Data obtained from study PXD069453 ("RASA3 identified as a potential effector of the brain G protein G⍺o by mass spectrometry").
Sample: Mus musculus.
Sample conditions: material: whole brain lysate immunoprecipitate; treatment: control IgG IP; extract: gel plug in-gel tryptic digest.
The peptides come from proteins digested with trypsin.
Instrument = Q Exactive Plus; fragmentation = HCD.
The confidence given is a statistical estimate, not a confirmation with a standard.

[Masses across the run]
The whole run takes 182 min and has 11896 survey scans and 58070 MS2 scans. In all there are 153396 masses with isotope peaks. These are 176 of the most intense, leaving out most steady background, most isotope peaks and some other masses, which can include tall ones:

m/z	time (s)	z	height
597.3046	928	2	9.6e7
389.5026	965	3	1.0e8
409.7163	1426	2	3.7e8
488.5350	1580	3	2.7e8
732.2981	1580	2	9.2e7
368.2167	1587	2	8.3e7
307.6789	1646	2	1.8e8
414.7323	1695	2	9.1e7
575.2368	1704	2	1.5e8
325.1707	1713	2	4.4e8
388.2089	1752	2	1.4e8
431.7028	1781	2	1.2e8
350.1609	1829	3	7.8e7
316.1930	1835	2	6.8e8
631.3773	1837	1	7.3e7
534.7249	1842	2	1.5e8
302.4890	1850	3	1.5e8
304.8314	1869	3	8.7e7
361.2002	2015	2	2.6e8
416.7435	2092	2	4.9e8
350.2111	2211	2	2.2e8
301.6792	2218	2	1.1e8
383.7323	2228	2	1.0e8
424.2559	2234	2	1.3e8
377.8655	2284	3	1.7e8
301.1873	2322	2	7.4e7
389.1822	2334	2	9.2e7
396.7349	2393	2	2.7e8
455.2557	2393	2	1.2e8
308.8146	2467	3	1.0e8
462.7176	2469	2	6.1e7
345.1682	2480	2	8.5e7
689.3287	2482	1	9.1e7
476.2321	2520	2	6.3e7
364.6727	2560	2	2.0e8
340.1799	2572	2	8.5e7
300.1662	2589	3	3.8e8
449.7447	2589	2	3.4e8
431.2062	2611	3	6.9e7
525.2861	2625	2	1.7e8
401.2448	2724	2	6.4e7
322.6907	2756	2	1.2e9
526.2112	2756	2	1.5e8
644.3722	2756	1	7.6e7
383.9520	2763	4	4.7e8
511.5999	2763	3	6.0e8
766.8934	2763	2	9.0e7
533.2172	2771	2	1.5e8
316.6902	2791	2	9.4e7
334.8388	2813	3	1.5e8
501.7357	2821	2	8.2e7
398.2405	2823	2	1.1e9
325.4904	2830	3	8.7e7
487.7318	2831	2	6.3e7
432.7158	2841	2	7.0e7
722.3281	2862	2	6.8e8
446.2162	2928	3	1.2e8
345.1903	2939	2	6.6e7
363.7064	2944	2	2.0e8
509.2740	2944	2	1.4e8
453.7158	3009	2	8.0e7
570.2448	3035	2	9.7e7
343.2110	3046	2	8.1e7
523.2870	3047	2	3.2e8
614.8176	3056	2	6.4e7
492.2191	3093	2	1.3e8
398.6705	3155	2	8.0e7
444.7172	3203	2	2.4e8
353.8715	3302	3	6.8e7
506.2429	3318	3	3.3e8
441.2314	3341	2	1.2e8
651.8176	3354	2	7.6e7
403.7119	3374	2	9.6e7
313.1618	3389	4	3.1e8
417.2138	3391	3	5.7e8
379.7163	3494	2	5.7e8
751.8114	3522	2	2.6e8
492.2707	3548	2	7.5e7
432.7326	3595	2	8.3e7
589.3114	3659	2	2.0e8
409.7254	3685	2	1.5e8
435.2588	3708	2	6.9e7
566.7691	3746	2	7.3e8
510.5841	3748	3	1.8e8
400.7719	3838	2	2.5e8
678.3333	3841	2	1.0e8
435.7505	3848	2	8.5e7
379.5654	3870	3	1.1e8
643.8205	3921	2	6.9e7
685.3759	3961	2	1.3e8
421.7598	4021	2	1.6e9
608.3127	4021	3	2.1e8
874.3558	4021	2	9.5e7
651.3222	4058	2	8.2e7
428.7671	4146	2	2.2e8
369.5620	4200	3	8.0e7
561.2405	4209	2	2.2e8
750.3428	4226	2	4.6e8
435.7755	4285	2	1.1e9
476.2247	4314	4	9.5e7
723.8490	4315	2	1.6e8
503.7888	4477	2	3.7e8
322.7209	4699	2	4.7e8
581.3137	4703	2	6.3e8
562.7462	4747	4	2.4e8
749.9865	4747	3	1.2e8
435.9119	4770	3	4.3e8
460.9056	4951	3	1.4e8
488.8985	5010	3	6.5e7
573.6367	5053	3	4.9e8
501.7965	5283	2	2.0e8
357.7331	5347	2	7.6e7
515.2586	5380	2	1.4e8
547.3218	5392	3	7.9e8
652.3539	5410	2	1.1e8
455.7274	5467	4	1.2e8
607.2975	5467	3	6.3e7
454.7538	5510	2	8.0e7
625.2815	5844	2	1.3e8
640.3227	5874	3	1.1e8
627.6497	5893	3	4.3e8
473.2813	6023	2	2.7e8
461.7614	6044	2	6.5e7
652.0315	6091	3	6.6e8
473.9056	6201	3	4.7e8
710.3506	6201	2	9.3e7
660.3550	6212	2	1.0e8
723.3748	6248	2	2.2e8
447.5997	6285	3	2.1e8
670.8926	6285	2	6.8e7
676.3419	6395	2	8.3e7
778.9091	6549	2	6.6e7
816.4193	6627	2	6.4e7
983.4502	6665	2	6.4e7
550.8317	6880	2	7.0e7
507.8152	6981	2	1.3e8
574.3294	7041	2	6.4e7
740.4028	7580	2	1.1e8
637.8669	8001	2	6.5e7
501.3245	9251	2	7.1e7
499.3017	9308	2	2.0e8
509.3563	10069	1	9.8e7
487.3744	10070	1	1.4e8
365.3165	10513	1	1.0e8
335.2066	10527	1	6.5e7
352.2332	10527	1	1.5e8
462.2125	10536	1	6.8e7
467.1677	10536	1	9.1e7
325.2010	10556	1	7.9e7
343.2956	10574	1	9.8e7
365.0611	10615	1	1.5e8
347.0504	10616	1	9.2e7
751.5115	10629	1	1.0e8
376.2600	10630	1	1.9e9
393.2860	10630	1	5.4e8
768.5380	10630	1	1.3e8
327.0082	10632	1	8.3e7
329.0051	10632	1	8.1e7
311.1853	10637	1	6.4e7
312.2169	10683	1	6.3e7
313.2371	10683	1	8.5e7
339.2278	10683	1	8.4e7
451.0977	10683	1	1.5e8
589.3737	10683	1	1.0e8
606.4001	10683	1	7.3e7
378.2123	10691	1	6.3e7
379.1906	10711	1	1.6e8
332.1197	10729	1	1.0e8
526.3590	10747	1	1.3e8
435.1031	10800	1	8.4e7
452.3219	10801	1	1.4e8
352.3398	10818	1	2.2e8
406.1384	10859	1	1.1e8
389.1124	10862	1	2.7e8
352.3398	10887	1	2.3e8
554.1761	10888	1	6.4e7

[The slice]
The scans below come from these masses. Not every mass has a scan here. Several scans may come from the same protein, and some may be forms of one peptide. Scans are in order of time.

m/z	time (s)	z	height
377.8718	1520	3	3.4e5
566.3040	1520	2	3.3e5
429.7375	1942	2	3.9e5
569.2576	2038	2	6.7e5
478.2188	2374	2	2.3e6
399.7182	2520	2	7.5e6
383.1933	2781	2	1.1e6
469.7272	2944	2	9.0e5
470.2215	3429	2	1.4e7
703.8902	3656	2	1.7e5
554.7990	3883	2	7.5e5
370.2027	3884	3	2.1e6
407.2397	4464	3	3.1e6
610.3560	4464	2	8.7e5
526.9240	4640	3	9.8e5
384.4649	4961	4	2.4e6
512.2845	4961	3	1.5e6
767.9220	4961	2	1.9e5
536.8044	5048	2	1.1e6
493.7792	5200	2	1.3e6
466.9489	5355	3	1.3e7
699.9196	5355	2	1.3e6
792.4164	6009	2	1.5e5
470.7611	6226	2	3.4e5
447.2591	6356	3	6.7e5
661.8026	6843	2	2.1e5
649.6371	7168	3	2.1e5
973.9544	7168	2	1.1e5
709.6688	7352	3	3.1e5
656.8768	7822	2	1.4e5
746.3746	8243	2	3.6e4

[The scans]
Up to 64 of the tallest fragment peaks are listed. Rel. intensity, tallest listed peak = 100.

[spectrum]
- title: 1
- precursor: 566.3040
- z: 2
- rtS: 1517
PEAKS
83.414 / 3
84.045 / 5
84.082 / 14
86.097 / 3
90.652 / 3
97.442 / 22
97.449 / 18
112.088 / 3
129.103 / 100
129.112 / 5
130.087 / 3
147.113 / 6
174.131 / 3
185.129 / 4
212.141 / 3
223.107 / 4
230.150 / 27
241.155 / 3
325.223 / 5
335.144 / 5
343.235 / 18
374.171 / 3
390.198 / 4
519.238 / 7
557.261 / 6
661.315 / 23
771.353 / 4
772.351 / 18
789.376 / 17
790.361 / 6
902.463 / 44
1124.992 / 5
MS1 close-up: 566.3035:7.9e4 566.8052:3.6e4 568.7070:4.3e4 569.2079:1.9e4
Ranking: {"TKLQAAENEK": "99%"}
Ion assignments: 84.045 immonium E-H2O; 84.082 immonium K-NH3; 86.097 immonium L/I; 129.103 y1-H2O; 130.087 y1-NH3; 147.113 y1; 212.141 b2-H2O; 230.150 b2; 325.223 b3-H2O; 343.235 b3; 390.198 y3; 519.238 y4; 661.315 y6; 772.351 y7-NH3; 789.376 y7; 902.463 y8

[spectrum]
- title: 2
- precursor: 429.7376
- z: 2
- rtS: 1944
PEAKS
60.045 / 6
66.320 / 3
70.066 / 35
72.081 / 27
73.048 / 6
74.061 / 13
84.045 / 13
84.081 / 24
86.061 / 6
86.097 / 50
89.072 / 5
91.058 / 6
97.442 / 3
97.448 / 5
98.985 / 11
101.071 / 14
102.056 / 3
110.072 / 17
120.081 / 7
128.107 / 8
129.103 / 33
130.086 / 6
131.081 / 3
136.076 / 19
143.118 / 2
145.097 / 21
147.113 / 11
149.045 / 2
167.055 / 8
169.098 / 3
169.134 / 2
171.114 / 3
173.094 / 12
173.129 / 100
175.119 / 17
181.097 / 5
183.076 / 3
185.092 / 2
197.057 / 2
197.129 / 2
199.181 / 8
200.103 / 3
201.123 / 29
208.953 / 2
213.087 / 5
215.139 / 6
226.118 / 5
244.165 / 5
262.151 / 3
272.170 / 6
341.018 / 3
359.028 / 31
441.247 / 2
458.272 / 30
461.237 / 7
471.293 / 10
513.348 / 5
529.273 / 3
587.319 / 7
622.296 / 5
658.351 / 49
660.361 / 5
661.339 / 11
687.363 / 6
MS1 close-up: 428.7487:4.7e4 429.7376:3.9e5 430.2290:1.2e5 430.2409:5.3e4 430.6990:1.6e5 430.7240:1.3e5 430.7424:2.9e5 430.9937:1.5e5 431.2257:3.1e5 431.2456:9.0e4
Ranking: {"TVAEPVSR": "98%"}
Ion assignments: 60.045 immonium S; 70.066 immonium P; 72.081 immonium V; 74.061 a1; 84.045 immonium E-H2O; 102.056 immonium E; 143.118 int VA-CO; 169.134 int PV-CO; 171.114 int VA; 173.129 a2; 175.119 y1; 197.129 int PV; 201.123 b2; 244.165 a3; 262.151 y2; 441.247 y4-NH3; 458.272 y4; 587.319 y5; 658.351 y6

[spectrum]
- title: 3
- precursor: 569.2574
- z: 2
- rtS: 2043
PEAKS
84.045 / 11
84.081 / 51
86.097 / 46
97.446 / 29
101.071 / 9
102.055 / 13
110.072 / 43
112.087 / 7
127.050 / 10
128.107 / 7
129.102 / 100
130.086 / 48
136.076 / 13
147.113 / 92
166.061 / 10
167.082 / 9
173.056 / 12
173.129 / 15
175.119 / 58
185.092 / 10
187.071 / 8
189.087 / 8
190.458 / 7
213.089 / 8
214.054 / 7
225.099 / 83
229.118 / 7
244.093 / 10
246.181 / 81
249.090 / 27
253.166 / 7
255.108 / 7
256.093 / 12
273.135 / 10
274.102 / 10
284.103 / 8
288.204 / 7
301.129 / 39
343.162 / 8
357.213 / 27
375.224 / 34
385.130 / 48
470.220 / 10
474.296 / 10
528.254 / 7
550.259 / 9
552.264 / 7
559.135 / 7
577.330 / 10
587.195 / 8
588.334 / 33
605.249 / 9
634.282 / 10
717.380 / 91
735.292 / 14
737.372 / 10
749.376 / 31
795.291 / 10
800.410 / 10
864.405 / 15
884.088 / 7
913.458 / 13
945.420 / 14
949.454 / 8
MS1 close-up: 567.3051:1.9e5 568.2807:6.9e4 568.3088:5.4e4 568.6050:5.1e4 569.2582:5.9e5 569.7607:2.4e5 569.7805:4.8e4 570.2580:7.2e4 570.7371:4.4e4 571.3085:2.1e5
Ranking: {"GDTM[+15.9949]ENVEVK": "99%"}
Ion assignments: 84.045 immonium E-H2O; 84.081 immonium K-NH3; 102.055 immonium E; 129.102 y1-H2O; 130.086 y1-NH3; 147.113 y1; 173.056 b2; 246.181 y2; 256.093 b3-H2O; 274.102 b3; 343.162 int ENV; 357.213 y3-H2O; 375.224 y3; 474.296 y4; 588.334 y5; 717.380 y6; 800.410 y7-CH4SO; 864.405 y7

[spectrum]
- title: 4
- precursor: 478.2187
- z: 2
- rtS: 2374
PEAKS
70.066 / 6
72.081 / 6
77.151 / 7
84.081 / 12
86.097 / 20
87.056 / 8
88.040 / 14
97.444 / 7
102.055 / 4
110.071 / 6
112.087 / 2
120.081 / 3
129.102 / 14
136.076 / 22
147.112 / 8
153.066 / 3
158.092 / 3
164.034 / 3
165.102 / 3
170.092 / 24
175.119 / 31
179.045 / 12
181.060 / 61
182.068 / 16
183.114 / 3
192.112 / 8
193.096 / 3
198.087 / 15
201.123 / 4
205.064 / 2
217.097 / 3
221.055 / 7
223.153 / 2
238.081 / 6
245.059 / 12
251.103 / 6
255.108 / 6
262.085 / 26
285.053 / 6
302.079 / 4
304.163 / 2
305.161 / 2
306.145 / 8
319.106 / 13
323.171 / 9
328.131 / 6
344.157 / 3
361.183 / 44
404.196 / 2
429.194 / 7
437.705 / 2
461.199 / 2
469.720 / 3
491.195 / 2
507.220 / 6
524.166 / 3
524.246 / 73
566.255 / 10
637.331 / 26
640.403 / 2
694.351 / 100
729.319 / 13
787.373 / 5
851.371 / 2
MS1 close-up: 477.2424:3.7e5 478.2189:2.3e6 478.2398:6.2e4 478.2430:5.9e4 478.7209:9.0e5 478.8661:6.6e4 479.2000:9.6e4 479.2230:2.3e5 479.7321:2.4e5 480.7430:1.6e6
Ranking: {"NM[+15.9949]GLYGER": "99%"}
Ion assignments: 86.097 immonium L/I; 87.056 a1; 102.055 immonium E; 112.087 immonium R-NH3; 136.076 immonium Y; 158.092 y1-NH3; 175.119 y1; 198.087 b2-CH4SO; 205.064 int M[+15.9949]G; 245.059 b2-NH3; 255.108 b3-CH4SO; 262.085 b2; 302.079 b3-NH3; 304.163 y2; 319.106 b3; 344.157 y3-NH3; 361.183 y3; 507.220 y4-NH3; 524.246 y4; 637.331 y5; 694.351 y6

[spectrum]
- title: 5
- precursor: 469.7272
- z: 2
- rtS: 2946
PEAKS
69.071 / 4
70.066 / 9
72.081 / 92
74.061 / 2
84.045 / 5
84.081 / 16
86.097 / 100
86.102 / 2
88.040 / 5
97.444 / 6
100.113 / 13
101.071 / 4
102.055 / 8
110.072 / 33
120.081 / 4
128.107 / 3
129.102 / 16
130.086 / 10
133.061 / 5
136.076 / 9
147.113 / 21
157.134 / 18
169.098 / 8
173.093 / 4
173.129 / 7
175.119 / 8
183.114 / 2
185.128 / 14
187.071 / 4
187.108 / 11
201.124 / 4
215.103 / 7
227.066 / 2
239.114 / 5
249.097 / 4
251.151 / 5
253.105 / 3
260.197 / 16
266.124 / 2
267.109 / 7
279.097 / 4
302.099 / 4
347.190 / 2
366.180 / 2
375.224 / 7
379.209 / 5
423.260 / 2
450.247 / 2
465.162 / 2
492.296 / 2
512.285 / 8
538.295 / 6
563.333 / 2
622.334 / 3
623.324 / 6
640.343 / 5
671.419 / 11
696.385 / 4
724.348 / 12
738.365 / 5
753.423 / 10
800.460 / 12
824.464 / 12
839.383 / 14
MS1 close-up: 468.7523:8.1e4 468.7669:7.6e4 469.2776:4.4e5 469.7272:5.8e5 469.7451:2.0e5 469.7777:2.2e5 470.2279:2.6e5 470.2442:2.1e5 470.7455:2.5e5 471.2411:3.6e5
Ranking: {"VDGEYDLK": "99%"}
Ion assignments: 72.081 immonium V; 84.045 immonium E-H2O; 84.081 immonium K-NH3; 86.097 immonium L/I; 88.040 immonium D; 102.055 immonium E; 129.102 y1-H2O; 130.086 y1-NH3; 136.076 immonium Y; 147.113 y1; 187.071 int GE; 187.108 a2; 215.103 b2; 260.197 y2; 279.097 int YD; 302.099 int DGE; 375.224 y3; 465.162 int DGEY; 724.348 y6; 839.383 y7

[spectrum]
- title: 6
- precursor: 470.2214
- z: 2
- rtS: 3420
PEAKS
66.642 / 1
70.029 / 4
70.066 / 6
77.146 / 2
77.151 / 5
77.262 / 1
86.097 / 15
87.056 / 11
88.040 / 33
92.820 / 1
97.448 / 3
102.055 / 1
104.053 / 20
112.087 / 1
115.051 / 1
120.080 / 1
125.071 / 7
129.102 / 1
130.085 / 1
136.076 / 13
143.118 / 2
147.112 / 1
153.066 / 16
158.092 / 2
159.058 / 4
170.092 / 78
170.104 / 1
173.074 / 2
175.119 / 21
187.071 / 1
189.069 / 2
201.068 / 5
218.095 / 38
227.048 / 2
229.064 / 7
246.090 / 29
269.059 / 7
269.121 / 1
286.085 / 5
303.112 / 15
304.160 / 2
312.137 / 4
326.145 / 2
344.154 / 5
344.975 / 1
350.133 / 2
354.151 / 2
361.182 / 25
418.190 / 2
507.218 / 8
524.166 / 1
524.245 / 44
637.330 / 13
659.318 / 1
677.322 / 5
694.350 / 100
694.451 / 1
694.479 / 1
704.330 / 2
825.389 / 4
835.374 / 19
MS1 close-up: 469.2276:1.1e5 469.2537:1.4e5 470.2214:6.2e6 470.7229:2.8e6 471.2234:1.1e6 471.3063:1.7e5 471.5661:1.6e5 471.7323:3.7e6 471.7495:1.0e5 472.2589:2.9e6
Relative to scan 4, the neutral mass is about 15.99 Da lighter. Shared peaks include that scan's y1, y2, y3, y4, y5 and y6. Moved by the same mass: that scan's b2 to 246.090, b3 to 303.112.
Ranking: {"NMGLYGER": "99%"}
Ion assignments: 86.097 immonium L/I; 87.056 a1; 102.055 immonium E; 104.053 immonium M; 112.087 immonium R-NH3; 136.076 immonium Y; 158.092 y1-NH3; 175.119 y1; 187.071 int GE; 189.069 int MG; 218.095 a2; 229.064 b2-NH3; 246.090 b2; 286.085 b3-NH3; 303.112 b3; 304.160 y2; 344.154 y3-NH3; 350.133 int YGE; 361.182 y3; 507.218 y4-NH3; 524.245 y4; 637.330 y5; 677.322 y6-NH3; 694.350 y6; 825.389 y7

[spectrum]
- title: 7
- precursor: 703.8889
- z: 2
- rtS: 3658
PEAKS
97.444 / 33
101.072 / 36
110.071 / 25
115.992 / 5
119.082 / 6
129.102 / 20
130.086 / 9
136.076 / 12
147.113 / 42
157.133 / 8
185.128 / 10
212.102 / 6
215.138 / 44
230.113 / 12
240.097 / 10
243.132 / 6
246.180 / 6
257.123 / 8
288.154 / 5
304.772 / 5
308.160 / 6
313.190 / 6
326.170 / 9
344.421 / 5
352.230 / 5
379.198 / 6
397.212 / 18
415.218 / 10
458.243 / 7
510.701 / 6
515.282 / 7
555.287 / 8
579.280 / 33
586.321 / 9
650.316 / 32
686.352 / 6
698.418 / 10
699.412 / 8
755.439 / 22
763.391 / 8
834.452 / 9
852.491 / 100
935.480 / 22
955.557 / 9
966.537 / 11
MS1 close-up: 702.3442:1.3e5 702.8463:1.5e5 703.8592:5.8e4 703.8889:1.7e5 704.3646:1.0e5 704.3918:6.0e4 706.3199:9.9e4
Ranking: {"LAQQNPGPLQNVK": "99%"}
Ion assignments: 101.072 immonium Q; 129.102 y1-H2O; 130.086 y1-NH3; 147.113 y1; 157.133 a2; 185.128 b2; 246.180 y2; 313.190 b3; 555.287 b5; 698.418 y6; 755.439 y7; 852.491 y8; 966.537 y9

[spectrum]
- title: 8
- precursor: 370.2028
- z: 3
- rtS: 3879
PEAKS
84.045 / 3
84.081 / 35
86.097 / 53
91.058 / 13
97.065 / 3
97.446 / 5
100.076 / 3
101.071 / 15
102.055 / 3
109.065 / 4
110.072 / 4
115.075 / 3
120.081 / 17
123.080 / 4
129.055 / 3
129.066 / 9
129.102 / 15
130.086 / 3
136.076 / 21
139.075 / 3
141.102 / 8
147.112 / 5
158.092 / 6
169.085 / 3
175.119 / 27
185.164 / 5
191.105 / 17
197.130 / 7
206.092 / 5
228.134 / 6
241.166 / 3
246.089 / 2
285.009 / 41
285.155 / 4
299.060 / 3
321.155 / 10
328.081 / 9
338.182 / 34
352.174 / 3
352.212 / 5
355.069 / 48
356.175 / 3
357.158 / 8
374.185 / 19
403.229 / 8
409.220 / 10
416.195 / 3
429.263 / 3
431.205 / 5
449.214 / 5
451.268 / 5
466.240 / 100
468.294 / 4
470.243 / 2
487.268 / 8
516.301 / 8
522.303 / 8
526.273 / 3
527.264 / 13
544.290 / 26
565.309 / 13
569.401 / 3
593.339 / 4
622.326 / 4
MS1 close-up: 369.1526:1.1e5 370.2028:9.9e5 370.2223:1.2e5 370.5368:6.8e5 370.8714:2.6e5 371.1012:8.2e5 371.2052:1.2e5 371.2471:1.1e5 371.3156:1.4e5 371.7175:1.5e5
Ranking: {"KMNLGVGAYR": "99%"}
Ion assignments: 84.081 immonium K-NH3; 86.097 immonium L/I; 101.071 int GA-CO; 129.066 int GA; 136.076 immonium Y; 158.092 y1-NH3; 175.119 y1; 228.134 int NL; 246.089 int MN; 285.155 int NLG; 321.155 y2-NH3; 338.182 y2; 356.175 b3-H2O; 357.158 b3-NH3; 374.185 b3; 409.220 y3; 416.195 int MNLG; 449.214 y4-NH3; 466.240 y4; 470.243 b4-NH3; 487.268 b4; 527.264 b5-NH3; 544.290 b5; 565.309 y5; 622.326 y6

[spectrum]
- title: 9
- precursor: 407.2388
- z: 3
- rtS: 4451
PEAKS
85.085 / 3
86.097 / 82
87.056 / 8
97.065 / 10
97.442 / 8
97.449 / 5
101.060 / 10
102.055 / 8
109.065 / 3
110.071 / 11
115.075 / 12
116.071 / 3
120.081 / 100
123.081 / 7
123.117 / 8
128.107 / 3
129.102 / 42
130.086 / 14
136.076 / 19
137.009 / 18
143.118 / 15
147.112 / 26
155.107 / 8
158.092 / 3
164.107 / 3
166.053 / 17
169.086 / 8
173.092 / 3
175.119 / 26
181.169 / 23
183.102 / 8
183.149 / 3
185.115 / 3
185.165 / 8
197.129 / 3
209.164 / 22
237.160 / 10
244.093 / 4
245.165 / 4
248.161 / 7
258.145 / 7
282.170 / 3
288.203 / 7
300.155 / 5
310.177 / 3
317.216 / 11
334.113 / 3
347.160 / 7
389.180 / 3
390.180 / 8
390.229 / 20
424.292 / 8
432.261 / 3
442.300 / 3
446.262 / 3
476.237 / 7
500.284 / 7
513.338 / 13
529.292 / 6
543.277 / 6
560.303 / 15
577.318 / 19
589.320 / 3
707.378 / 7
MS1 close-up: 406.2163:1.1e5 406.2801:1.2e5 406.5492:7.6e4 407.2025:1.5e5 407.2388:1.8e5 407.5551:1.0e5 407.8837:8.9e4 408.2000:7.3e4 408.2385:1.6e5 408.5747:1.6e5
Ranking: {"KVITAFNEGLK": "99%"}
Ion assignments: 86.097 immonium L/I; 87.056 immonium N; 102.055 immonium E; 120.081 immonium F; 129.102 y1-H2O; 130.086 y1-NH3; 147.112 y1; 300.155 int EGL; 317.216 y3; 424.292 b4-H2O; 442.300 b4; 446.262 y4; 513.338 b5; 543.277 y5-NH3; 560.303 y5; 707.378 y6

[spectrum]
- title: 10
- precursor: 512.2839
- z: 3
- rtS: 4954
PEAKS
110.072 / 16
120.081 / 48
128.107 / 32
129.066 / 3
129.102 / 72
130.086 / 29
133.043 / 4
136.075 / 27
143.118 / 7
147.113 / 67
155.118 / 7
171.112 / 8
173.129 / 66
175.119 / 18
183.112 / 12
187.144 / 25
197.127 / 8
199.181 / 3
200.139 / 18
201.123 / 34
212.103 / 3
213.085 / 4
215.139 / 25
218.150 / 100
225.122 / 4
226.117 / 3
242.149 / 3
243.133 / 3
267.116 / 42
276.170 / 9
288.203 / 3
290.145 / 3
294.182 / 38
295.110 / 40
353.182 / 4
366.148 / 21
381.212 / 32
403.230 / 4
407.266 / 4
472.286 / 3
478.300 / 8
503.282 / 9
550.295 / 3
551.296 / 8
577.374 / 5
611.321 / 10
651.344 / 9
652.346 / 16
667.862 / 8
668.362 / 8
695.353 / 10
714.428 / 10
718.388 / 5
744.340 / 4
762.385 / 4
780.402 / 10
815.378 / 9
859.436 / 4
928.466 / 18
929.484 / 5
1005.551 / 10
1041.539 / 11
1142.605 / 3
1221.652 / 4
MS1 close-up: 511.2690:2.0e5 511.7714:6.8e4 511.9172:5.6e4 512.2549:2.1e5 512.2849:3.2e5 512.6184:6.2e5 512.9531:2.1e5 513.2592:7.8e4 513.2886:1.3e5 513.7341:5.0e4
Ranking: {"VTLSEGPHHVALFK": "99%"}
Ion assignments: 110.072 immonium H; 120.081 immonium F; 129.102 y1-H2O; 130.086 y1-NH3; 147.113 y1; 173.129 a2; 183.112 b2-H2O; 201.123 b2; 276.170 y2-H2O; 294.182 y2; 407.266 y3; 478.300 y4; 503.282 y9++; 577.374 y5; 611.321 y11++; 667.862 y12++; 668.362 y12++ iso1; 714.428 y6; 718.388 y13++; 1005.551 y9; 1221.652 y11

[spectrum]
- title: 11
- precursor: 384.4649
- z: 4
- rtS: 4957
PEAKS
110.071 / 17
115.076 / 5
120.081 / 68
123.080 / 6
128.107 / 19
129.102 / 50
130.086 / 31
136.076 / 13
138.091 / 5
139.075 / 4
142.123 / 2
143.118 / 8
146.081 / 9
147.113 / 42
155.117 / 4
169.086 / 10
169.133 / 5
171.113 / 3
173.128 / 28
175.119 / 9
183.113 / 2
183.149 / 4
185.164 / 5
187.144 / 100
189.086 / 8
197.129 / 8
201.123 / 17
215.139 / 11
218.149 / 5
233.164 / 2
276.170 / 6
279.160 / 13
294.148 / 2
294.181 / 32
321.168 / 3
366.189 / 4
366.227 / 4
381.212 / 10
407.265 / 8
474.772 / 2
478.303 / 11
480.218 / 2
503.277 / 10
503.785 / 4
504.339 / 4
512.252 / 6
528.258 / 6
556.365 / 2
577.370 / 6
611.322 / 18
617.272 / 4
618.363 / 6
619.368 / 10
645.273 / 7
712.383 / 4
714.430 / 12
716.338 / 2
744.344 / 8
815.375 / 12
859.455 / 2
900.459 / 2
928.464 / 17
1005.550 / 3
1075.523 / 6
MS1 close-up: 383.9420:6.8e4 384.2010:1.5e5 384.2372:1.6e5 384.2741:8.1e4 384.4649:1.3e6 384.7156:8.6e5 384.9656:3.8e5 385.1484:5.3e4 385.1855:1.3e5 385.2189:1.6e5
Same neutral mass as scan 10, in a different charge state and at about the same time. The peaks in common include that scan's b2, y1, y2, y3, y4, y5, y6 and y11++.
Ranking: {"VTLSEGPHHVALFK": "99%"}
Ion assignments: 110.071 immonium H; 120.081 immonium F; 129.102 y1-H2O; 130.086 y1-NH3; 143.118 int VA-CO; 147.113 y1; 171.113 int VA; 173.128 a2; 183.113 b2-H2O; 187.144 int TL-CO; 197.129 int TL-H2O; 201.123 b2; 215.139 int TL; 276.170 y2-H2O; 294.181 y2; 407.265 y3; 474.772 y8++; 478.303 y4; 577.370 y5; 611.322 y11++; 714.430 y6

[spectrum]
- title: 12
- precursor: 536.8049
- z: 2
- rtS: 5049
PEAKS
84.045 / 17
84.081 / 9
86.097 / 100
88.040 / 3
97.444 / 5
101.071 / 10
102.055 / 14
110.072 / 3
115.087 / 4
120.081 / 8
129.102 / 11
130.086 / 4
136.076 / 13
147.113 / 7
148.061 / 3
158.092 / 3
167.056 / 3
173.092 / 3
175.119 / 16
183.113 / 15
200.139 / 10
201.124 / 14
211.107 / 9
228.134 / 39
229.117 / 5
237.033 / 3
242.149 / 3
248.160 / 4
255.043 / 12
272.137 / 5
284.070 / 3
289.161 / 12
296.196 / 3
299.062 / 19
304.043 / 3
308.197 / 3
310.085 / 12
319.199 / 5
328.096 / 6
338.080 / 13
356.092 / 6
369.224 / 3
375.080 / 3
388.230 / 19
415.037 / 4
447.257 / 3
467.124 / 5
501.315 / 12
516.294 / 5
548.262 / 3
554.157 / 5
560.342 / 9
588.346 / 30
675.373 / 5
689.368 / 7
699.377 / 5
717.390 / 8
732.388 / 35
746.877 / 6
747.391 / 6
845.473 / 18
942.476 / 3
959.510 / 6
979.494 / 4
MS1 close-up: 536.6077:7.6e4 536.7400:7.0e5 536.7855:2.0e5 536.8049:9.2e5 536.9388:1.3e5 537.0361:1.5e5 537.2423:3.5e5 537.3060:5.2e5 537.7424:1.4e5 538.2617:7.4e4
Ranking: {"LNIGDLQATK": "99%"}
Ion assignments: 84.045 immonium Q-NH3; 84.081 immonium K-NH3; 86.097 immonium L/I; 88.040 immonium D; 101.071 immonium Q; 129.102 y1-H2O; 130.086 y1-NH3; 147.113 y1; 173.092 int AT; 200.139 a2; 201.124 int DL-CO; 211.107 b2-NH3; 228.134 b2; 229.117 int DL; 242.149 int LQ; 248.160 y2; 319.199 y3; 447.257 y4; 560.342 y5; 675.373 y6; 732.388 y7; 845.473 y8; 942.476 y9-NH3; 959.510 y9

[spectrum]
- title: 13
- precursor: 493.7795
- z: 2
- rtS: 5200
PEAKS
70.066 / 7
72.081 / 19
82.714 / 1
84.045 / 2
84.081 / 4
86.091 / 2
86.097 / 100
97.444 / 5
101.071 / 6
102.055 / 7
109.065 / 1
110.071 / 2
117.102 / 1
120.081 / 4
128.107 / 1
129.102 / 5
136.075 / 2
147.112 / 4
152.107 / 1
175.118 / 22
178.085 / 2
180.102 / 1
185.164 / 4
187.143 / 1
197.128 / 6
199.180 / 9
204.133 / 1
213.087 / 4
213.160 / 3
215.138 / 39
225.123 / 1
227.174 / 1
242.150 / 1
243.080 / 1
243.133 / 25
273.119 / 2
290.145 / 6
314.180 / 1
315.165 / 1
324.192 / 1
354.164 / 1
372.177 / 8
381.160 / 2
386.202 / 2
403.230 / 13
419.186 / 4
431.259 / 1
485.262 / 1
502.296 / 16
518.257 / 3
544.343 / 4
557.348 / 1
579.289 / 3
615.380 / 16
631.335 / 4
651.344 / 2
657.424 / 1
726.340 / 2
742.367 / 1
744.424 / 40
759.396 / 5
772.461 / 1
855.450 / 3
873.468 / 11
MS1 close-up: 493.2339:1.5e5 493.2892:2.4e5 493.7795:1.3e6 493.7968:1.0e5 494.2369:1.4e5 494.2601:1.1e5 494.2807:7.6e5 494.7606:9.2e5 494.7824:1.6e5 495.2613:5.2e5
Ranking: {"LEELVLDR": "99%"}
Ion assignments: 72.081 immonium V; 84.045 immonium E-H2O; 86.097 immonium L/I; 102.055 immonium E; 175.118 y1; 185.164 int LV-CO; 213.160 int LV; 215.138 a2; 225.123 b2-H2O; 243.133 b2; 273.119 y2-NH3; 290.145 y2; 354.164 b3-H2O; 372.177 b3; 386.202 y3-NH3; 403.230 y3; 485.262 b4; 502.296 y4; 615.380 y5; 744.424 y6; 855.450 y7-H2O; 873.468 y7

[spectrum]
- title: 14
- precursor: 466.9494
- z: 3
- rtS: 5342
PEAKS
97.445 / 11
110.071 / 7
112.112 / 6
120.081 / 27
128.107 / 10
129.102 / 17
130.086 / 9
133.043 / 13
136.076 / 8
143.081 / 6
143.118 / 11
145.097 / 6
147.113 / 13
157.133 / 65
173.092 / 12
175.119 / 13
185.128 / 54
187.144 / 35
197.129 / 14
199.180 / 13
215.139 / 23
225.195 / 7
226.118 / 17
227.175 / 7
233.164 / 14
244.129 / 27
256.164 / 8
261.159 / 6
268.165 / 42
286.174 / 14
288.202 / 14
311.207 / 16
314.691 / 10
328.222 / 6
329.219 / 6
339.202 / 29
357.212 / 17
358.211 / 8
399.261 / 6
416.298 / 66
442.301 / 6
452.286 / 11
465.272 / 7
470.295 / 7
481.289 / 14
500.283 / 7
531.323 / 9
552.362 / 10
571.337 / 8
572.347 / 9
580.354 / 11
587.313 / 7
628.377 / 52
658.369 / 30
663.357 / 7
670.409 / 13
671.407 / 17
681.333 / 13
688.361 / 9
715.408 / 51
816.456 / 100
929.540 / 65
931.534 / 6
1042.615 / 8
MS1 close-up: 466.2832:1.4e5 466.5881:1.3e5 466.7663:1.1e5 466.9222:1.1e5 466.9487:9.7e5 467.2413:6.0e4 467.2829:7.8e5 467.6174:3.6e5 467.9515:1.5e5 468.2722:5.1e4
Ranking: {"IAATILTSPDLRK": "99%"}
Ion assignments: 129.102 y1-H2O; 130.086 y1-NH3; 143.081 int AA; 145.097 int AT-CO; 147.113 y1; 157.133 a2; 173.092 int AT; 185.128 b2; 187.144 int TI-CO; 197.129 int TI-H2O; 199.180 int IL-CO; 215.139 int TI; 226.118 int AAT-H2O; 227.175 int IL; 244.129 int AAT; 256.164 b3; 268.165 int ATI-H2O; 286.174 int ATI; 314.691 y5++; 328.222 int TIL; 329.219 a4; 339.202 b4-H2O; 357.212 b4; 358.211 y6++; 399.261 int ATIL; 416.298 y3; 442.301 a5; 452.286 b5-H2O; 465.272 y8++; 470.295 b5; 531.323 y4; 628.377 y5; 715.408 y6; 816.456 y7; 929.540 y8; 1042.615 y9

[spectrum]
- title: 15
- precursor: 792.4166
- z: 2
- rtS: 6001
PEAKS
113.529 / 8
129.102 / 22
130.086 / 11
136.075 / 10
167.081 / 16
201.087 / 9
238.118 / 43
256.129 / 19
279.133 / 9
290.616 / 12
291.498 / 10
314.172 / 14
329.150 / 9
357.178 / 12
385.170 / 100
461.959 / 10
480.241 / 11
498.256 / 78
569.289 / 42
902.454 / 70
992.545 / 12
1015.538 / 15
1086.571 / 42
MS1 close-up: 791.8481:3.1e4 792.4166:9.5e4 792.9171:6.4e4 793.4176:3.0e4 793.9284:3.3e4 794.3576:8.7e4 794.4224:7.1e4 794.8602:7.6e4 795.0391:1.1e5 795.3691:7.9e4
Ranking: {"[+26.0157]-ASAELALGENNEVLK": "40%"}
Ion assignments: 129.102 y1-H2O; 130.086 y1-NH3; 167.081 b2-H2O; 201.087 int AE; 238.118 b3-H2O; 256.129 b3; 314.172 int AEL; 357.178 a4; 385.170 b4; 480.241 b5-H2O; 498.256 b5; 569.289 b6; 902.454 y8; 1015.538 y9; 1086.571 y10

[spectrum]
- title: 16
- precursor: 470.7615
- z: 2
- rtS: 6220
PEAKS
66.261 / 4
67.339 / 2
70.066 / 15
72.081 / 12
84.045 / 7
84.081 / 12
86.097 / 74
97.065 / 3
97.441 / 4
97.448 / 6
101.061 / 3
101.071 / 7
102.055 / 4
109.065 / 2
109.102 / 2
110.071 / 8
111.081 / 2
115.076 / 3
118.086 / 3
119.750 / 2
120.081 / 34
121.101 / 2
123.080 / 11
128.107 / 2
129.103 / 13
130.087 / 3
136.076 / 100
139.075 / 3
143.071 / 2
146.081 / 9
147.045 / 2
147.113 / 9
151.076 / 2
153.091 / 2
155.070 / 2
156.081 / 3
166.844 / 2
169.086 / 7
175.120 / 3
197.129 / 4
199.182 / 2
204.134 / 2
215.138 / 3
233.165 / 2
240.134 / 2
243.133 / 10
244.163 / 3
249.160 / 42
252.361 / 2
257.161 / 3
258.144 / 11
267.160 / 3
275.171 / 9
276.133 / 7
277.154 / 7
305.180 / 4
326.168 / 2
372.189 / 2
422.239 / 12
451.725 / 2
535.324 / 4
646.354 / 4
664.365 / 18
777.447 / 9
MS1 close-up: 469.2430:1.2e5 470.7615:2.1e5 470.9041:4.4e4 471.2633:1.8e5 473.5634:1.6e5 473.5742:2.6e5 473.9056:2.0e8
Ranking: {"YLELFQK": "99%"}
Ion assignments: 84.045 immonium E-H2O; 84.081 immonium K-NH3; 86.097 immonium L/I; 101.071 immonium Q; 102.055 immonium E; 120.081 immonium F; 129.103 y1-H2O; 130.087 y1-NH3; 136.076 immonium Y; 147.113 y1; 215.138 int LE-CO; 243.133 int LE; 249.160 a2; 257.161 y2-H2O; 258.144 y2-NH3; 275.171 y2; 276.133 int FQ; 277.154 b2; 422.239 y3; 535.324 y4; 646.354 y5-H2O; 664.365 y5; 777.447 y6

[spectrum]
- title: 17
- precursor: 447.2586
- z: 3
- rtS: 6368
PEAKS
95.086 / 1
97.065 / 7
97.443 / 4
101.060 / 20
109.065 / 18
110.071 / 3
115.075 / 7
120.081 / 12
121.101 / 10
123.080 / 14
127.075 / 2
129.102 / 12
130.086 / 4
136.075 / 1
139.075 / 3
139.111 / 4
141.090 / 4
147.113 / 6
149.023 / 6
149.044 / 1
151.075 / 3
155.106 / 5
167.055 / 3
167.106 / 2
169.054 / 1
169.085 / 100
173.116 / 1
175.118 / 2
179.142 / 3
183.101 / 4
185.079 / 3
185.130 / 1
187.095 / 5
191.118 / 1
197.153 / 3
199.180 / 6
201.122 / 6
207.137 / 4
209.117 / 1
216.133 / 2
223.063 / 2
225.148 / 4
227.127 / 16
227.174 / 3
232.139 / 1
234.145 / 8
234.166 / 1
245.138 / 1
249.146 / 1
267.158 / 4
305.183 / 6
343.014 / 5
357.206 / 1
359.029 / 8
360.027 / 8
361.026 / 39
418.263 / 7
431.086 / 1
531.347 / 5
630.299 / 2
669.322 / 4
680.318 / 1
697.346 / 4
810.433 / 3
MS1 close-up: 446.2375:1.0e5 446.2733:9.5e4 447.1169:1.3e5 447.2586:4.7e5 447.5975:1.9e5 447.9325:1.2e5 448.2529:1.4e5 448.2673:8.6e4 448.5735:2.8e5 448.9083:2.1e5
Ranking: no reliable match
Seems to contain ions of: DLKPENLLLASK [z=3] - 147.113 y1; 234.145 y2; 305.183 y3; 418.263 y4; 531.347 y5; 697.346 b6; 810.433 b7

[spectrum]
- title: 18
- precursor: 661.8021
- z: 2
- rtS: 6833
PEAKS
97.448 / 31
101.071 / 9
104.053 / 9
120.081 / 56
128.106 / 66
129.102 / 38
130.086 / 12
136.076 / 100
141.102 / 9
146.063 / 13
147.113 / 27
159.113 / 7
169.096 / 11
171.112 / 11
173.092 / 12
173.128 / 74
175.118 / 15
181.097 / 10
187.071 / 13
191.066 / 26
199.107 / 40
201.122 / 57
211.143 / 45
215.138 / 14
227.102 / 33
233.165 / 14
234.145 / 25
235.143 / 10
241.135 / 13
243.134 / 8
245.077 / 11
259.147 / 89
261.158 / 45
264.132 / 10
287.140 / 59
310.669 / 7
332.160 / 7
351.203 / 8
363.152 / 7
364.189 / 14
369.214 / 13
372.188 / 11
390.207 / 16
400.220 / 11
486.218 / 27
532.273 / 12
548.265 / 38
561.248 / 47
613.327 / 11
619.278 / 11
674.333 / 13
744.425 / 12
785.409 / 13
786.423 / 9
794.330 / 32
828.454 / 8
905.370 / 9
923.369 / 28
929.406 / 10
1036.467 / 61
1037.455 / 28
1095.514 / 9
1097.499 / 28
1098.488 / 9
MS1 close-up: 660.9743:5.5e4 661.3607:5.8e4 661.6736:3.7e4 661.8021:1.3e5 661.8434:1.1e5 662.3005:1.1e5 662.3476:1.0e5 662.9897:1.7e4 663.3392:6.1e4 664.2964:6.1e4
Ranking: none found

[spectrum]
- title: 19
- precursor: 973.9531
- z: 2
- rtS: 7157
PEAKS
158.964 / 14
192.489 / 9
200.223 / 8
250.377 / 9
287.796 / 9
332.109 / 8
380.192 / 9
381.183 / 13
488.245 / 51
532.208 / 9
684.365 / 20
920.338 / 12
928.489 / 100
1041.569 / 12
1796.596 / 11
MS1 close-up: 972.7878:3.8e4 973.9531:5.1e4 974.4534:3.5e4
Ranking: {"DTDSEEQTLPFPVPSER": "90%"}
Ion assignments: 332.109 b3; 488.245 y4; 684.365 y6; 928.489 y8; 1041.569 y9

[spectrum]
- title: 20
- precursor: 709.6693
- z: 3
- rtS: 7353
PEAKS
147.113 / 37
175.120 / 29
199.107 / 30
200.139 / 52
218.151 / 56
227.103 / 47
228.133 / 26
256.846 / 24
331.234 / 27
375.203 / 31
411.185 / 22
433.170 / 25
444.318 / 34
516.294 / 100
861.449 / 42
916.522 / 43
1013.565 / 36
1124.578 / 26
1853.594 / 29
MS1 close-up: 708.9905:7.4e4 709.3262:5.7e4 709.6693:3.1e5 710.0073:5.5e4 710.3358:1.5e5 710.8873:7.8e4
Ranking: {"NLFMQM[+15.9949]GM[+15.9949]EPSENAAIIAK": "35%", "NLFM[+15.9949]QM[+15.9949]GMEPSENAAIIAK": "30%", "NLFM[+15.9949]QMGM[+15.9949]EPSENAAIIAK": "25%"}
Ion assignments for the first candidate: 147.113 y1; 199.107 int EP-CO; 200.139 a2; 218.151 y2; 227.103 int EP; 228.133 b2; 331.234 y3; 375.203 b3; 444.318 y4; 1013.565 y10

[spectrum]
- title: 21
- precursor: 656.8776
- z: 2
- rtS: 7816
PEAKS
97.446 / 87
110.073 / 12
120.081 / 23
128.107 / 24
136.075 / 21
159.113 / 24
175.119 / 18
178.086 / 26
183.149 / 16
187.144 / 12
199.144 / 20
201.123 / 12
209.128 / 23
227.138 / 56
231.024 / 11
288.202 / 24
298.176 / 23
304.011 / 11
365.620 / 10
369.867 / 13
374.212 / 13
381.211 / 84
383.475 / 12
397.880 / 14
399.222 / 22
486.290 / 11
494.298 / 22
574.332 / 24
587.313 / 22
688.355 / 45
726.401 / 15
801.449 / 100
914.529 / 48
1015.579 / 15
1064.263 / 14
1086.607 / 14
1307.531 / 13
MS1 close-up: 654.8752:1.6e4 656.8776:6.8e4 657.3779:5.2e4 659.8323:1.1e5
Ranking: {"[+42.0106]-IAATILTSPDLR": "85%"}
Ion assignments: 128.107 a1; 175.119 y1; 199.144 a2; 209.128 b2-H2O; 227.138 b2; 288.202 y2; 298.176 b3; 381.211 b4-H2O; 399.222 b4; 494.298 b5-H2O; 587.313 y5; 688.355 y6; 801.449 y7; 914.529 y8; 1015.579 y9; 1086.607 y10

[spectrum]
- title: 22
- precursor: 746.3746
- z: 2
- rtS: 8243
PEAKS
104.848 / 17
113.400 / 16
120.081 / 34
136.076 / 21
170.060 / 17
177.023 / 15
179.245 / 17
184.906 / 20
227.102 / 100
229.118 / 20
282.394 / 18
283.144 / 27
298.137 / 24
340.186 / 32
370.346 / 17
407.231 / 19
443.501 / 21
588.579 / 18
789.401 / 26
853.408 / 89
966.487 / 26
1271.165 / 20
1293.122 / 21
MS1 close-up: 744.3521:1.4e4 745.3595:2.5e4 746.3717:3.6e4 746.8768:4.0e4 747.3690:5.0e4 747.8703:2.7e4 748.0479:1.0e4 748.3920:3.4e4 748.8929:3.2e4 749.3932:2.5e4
Ranking: {"LDAPELPDFSM[+15.9949]LK": "90%"}
Ion assignments: 120.081 immonium F; 229.118 b2; 298.137 int APE; 340.186 int PEL; 407.231 y3; 853.408 y7; 966.487 y8

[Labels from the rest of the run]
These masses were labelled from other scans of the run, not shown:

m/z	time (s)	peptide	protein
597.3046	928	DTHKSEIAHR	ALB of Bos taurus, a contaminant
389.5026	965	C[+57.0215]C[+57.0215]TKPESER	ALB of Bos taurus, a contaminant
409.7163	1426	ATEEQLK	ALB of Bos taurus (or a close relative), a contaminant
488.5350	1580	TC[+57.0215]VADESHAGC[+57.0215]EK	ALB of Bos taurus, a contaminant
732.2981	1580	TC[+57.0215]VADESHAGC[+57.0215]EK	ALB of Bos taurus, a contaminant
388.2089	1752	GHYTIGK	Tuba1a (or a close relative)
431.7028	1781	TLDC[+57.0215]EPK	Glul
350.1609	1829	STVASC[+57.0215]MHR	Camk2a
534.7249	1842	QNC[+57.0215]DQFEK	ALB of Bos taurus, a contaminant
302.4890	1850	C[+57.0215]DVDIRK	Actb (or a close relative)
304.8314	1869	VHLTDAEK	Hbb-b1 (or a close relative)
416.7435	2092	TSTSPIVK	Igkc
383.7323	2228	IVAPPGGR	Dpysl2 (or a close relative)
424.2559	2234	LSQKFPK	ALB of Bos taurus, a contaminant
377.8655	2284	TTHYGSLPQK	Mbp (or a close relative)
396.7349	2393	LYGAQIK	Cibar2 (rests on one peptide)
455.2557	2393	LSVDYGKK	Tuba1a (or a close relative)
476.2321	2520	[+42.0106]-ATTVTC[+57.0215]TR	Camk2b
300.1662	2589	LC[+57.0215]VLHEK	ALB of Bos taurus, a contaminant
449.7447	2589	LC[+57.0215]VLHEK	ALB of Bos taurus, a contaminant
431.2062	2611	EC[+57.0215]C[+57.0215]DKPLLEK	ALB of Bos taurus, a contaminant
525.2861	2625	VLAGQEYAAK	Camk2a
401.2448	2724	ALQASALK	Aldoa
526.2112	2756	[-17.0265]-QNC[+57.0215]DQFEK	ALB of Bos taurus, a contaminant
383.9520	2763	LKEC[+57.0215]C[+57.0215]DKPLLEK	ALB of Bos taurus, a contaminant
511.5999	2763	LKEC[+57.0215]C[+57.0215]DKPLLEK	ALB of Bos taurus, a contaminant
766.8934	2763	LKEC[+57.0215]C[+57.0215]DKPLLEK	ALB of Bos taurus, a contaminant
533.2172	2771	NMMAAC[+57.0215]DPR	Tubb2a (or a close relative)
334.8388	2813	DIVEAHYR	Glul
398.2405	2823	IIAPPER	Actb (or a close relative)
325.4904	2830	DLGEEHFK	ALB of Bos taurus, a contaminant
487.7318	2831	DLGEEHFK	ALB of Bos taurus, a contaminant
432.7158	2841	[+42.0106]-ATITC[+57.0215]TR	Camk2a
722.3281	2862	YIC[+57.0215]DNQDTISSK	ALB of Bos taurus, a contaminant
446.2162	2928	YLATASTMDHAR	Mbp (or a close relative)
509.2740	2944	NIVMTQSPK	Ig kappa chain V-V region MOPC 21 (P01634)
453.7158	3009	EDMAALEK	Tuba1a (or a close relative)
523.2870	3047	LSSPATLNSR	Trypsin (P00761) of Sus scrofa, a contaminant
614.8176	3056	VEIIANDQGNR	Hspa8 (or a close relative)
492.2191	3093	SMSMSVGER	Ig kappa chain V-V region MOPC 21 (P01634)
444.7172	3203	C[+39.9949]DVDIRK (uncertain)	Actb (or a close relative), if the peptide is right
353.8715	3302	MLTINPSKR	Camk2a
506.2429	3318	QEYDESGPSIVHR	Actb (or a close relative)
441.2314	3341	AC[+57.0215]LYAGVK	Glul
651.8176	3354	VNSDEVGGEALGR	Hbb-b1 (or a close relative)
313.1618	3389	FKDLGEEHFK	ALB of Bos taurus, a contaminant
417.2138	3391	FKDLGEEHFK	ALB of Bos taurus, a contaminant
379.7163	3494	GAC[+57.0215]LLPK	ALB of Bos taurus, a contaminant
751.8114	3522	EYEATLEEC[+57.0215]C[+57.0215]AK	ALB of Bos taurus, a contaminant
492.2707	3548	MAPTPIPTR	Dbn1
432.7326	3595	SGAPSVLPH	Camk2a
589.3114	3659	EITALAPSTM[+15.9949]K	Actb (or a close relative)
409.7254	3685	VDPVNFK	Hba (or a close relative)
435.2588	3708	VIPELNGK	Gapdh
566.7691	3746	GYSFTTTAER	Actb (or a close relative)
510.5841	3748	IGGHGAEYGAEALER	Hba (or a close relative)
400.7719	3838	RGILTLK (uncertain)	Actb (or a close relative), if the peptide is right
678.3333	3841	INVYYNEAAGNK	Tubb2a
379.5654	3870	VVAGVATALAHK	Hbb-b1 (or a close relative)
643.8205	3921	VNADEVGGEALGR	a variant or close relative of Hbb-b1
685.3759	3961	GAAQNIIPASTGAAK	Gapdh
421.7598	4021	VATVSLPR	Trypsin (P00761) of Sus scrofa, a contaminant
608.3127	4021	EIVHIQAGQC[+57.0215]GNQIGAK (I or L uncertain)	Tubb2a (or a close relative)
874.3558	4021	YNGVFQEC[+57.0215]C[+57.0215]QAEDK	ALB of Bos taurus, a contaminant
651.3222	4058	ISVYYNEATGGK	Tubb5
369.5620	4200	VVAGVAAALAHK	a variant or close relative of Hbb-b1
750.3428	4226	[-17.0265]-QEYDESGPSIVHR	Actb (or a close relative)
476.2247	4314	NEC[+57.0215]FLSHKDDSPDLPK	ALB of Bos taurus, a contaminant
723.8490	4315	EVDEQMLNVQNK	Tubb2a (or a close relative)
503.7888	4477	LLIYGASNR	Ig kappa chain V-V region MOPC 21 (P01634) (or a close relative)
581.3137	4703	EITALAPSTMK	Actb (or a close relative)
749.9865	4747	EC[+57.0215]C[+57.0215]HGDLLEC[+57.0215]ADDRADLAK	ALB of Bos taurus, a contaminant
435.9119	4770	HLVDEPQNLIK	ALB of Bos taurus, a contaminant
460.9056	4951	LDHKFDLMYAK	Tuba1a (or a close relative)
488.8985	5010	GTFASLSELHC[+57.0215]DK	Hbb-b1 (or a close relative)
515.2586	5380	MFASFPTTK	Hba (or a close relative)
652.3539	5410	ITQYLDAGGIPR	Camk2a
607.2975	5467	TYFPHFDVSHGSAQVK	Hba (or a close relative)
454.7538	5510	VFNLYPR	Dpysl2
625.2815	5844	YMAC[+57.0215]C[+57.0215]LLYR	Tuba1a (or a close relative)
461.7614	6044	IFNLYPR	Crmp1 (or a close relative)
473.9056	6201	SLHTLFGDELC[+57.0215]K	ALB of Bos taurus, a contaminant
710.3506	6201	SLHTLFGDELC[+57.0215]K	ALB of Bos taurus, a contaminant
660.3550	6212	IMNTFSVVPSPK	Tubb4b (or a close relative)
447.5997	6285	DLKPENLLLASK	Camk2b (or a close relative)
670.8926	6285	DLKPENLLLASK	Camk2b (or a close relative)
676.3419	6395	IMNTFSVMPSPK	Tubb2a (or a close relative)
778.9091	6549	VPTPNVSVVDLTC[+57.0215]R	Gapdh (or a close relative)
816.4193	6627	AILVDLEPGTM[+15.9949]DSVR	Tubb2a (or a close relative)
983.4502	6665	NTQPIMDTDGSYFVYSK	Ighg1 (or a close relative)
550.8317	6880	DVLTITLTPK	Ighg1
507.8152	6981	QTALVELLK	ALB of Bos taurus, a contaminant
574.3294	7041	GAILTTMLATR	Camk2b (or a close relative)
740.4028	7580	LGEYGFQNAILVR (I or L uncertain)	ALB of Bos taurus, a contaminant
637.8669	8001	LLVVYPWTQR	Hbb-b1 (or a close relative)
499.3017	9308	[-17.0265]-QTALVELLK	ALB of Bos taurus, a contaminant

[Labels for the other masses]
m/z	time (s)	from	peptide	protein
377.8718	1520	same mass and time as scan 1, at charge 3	TKLQAAENEK	Ppp1r9a
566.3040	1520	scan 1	TKLQAAENEK	Ppp1r9a
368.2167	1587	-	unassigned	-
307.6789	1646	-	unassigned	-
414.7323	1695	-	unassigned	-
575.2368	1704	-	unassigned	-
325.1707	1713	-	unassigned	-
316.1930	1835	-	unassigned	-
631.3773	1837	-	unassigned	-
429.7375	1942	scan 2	TVAEPVSR	Htt
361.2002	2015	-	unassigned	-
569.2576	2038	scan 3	GDTM[+15.9949]ENVEVK	Ppp1r9a
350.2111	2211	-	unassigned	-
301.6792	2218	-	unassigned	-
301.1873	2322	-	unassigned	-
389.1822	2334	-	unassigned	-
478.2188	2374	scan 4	NM[+15.9949]GLYGER	Got2
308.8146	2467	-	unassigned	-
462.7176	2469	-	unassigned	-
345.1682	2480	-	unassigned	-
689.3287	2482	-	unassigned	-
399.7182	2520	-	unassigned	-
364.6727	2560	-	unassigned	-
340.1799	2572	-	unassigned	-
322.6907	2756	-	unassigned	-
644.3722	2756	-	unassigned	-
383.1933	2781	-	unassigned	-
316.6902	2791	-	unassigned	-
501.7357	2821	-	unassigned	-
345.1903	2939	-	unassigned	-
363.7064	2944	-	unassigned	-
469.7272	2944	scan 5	VDGEYDLK	Vps33b
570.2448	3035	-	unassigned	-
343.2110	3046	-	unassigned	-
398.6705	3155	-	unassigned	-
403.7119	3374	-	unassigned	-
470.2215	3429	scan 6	NMGLYGER	Got2
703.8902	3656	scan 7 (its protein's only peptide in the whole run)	LAQQNPGPLQNVK	TCAIM (rests on one peptide)
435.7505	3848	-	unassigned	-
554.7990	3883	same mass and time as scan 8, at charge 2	KMNLGVGAYR	Got2
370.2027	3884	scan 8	KMNLGVGAYR	Got2
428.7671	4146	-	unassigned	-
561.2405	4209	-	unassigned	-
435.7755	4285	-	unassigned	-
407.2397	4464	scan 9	KVITAFNEGLK	Hbb-b2 (or a close relative)
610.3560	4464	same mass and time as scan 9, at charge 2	KVITAFNEGLK	Hbb-b2 (or a close relative)
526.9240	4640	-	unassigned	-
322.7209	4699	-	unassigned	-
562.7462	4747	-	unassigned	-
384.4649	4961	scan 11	VTLSEGPHHVALFK	Opa1
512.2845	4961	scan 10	VTLSEGPHHVALFK	Opa1
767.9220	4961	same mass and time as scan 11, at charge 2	VTLSEGPHHVALFK	Opa1
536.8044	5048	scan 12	LNIGDLQATK	Psmd13
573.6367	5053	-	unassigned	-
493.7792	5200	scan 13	LEELVLDR	Fbxl16
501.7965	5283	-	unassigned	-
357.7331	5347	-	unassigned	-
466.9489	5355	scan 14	IAATILTSPDLRK	Got2
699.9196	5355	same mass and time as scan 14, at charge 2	IAATILTSPDLRK	Got2
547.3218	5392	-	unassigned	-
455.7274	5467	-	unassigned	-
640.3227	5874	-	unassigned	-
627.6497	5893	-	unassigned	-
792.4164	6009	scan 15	[+26.0157]-ASAELALGENNEVLK (only a guess)	Got2, if the peptide is right
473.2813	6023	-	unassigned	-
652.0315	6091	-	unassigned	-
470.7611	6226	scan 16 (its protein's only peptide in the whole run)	YLELFQK	Extl2 (rests on one peptide)
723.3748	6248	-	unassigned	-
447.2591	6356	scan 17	unassigned	-
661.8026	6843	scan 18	unassigned	-
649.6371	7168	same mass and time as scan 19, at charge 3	DTDSEEQTLPFPVPSER	Trim9
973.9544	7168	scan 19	DTDSEEQTLPFPVPSER	Trim9
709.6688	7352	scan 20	NLFMQM[+15.9949]GM[+15.9949]EPSENAAIIAK (site uncertain)	Ppp1r9a
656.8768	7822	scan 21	[+42.0106]-IAATILTSPDLR	Got2
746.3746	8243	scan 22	LDAPELPDFSM[+15.9949]LK	Vps33b
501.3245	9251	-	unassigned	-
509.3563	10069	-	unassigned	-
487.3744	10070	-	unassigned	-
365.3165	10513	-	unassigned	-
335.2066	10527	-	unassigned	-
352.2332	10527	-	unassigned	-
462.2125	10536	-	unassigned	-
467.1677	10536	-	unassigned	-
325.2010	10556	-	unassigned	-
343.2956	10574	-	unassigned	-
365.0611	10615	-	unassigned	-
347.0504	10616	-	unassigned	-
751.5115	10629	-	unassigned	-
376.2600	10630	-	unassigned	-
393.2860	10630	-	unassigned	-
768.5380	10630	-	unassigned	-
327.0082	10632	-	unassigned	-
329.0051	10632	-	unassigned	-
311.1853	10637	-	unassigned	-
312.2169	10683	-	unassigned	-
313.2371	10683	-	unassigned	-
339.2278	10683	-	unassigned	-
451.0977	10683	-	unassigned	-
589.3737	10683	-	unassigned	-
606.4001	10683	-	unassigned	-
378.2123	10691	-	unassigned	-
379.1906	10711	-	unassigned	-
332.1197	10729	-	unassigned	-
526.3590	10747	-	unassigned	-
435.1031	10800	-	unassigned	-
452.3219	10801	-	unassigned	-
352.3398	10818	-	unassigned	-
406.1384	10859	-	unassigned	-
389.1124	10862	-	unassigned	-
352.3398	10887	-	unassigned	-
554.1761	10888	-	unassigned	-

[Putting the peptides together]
- Scans 1, 3 and 20: 3 peptides of Neurabin-1 (Ppp1r9a, H3BJD6). These scans cover residues 68-86, 700-709 and 848-857 of its 1292 residues.
- Scans 4, 6, 8, 14 and 21: 4 peptides of Aspartate aminotransferase, mitochondrial (Got2, P05202). These scans cover residues 59-68, 280-287 and 326-338 of its 430 residues. Scan 15 may belong here too.
- Scans 5 and 22: 2 peptides of Vacuolar protein sorting-associated protein 33B (Vps33b, P59016). These scans cover residues 7-19 and 497-504 of its 617 residues.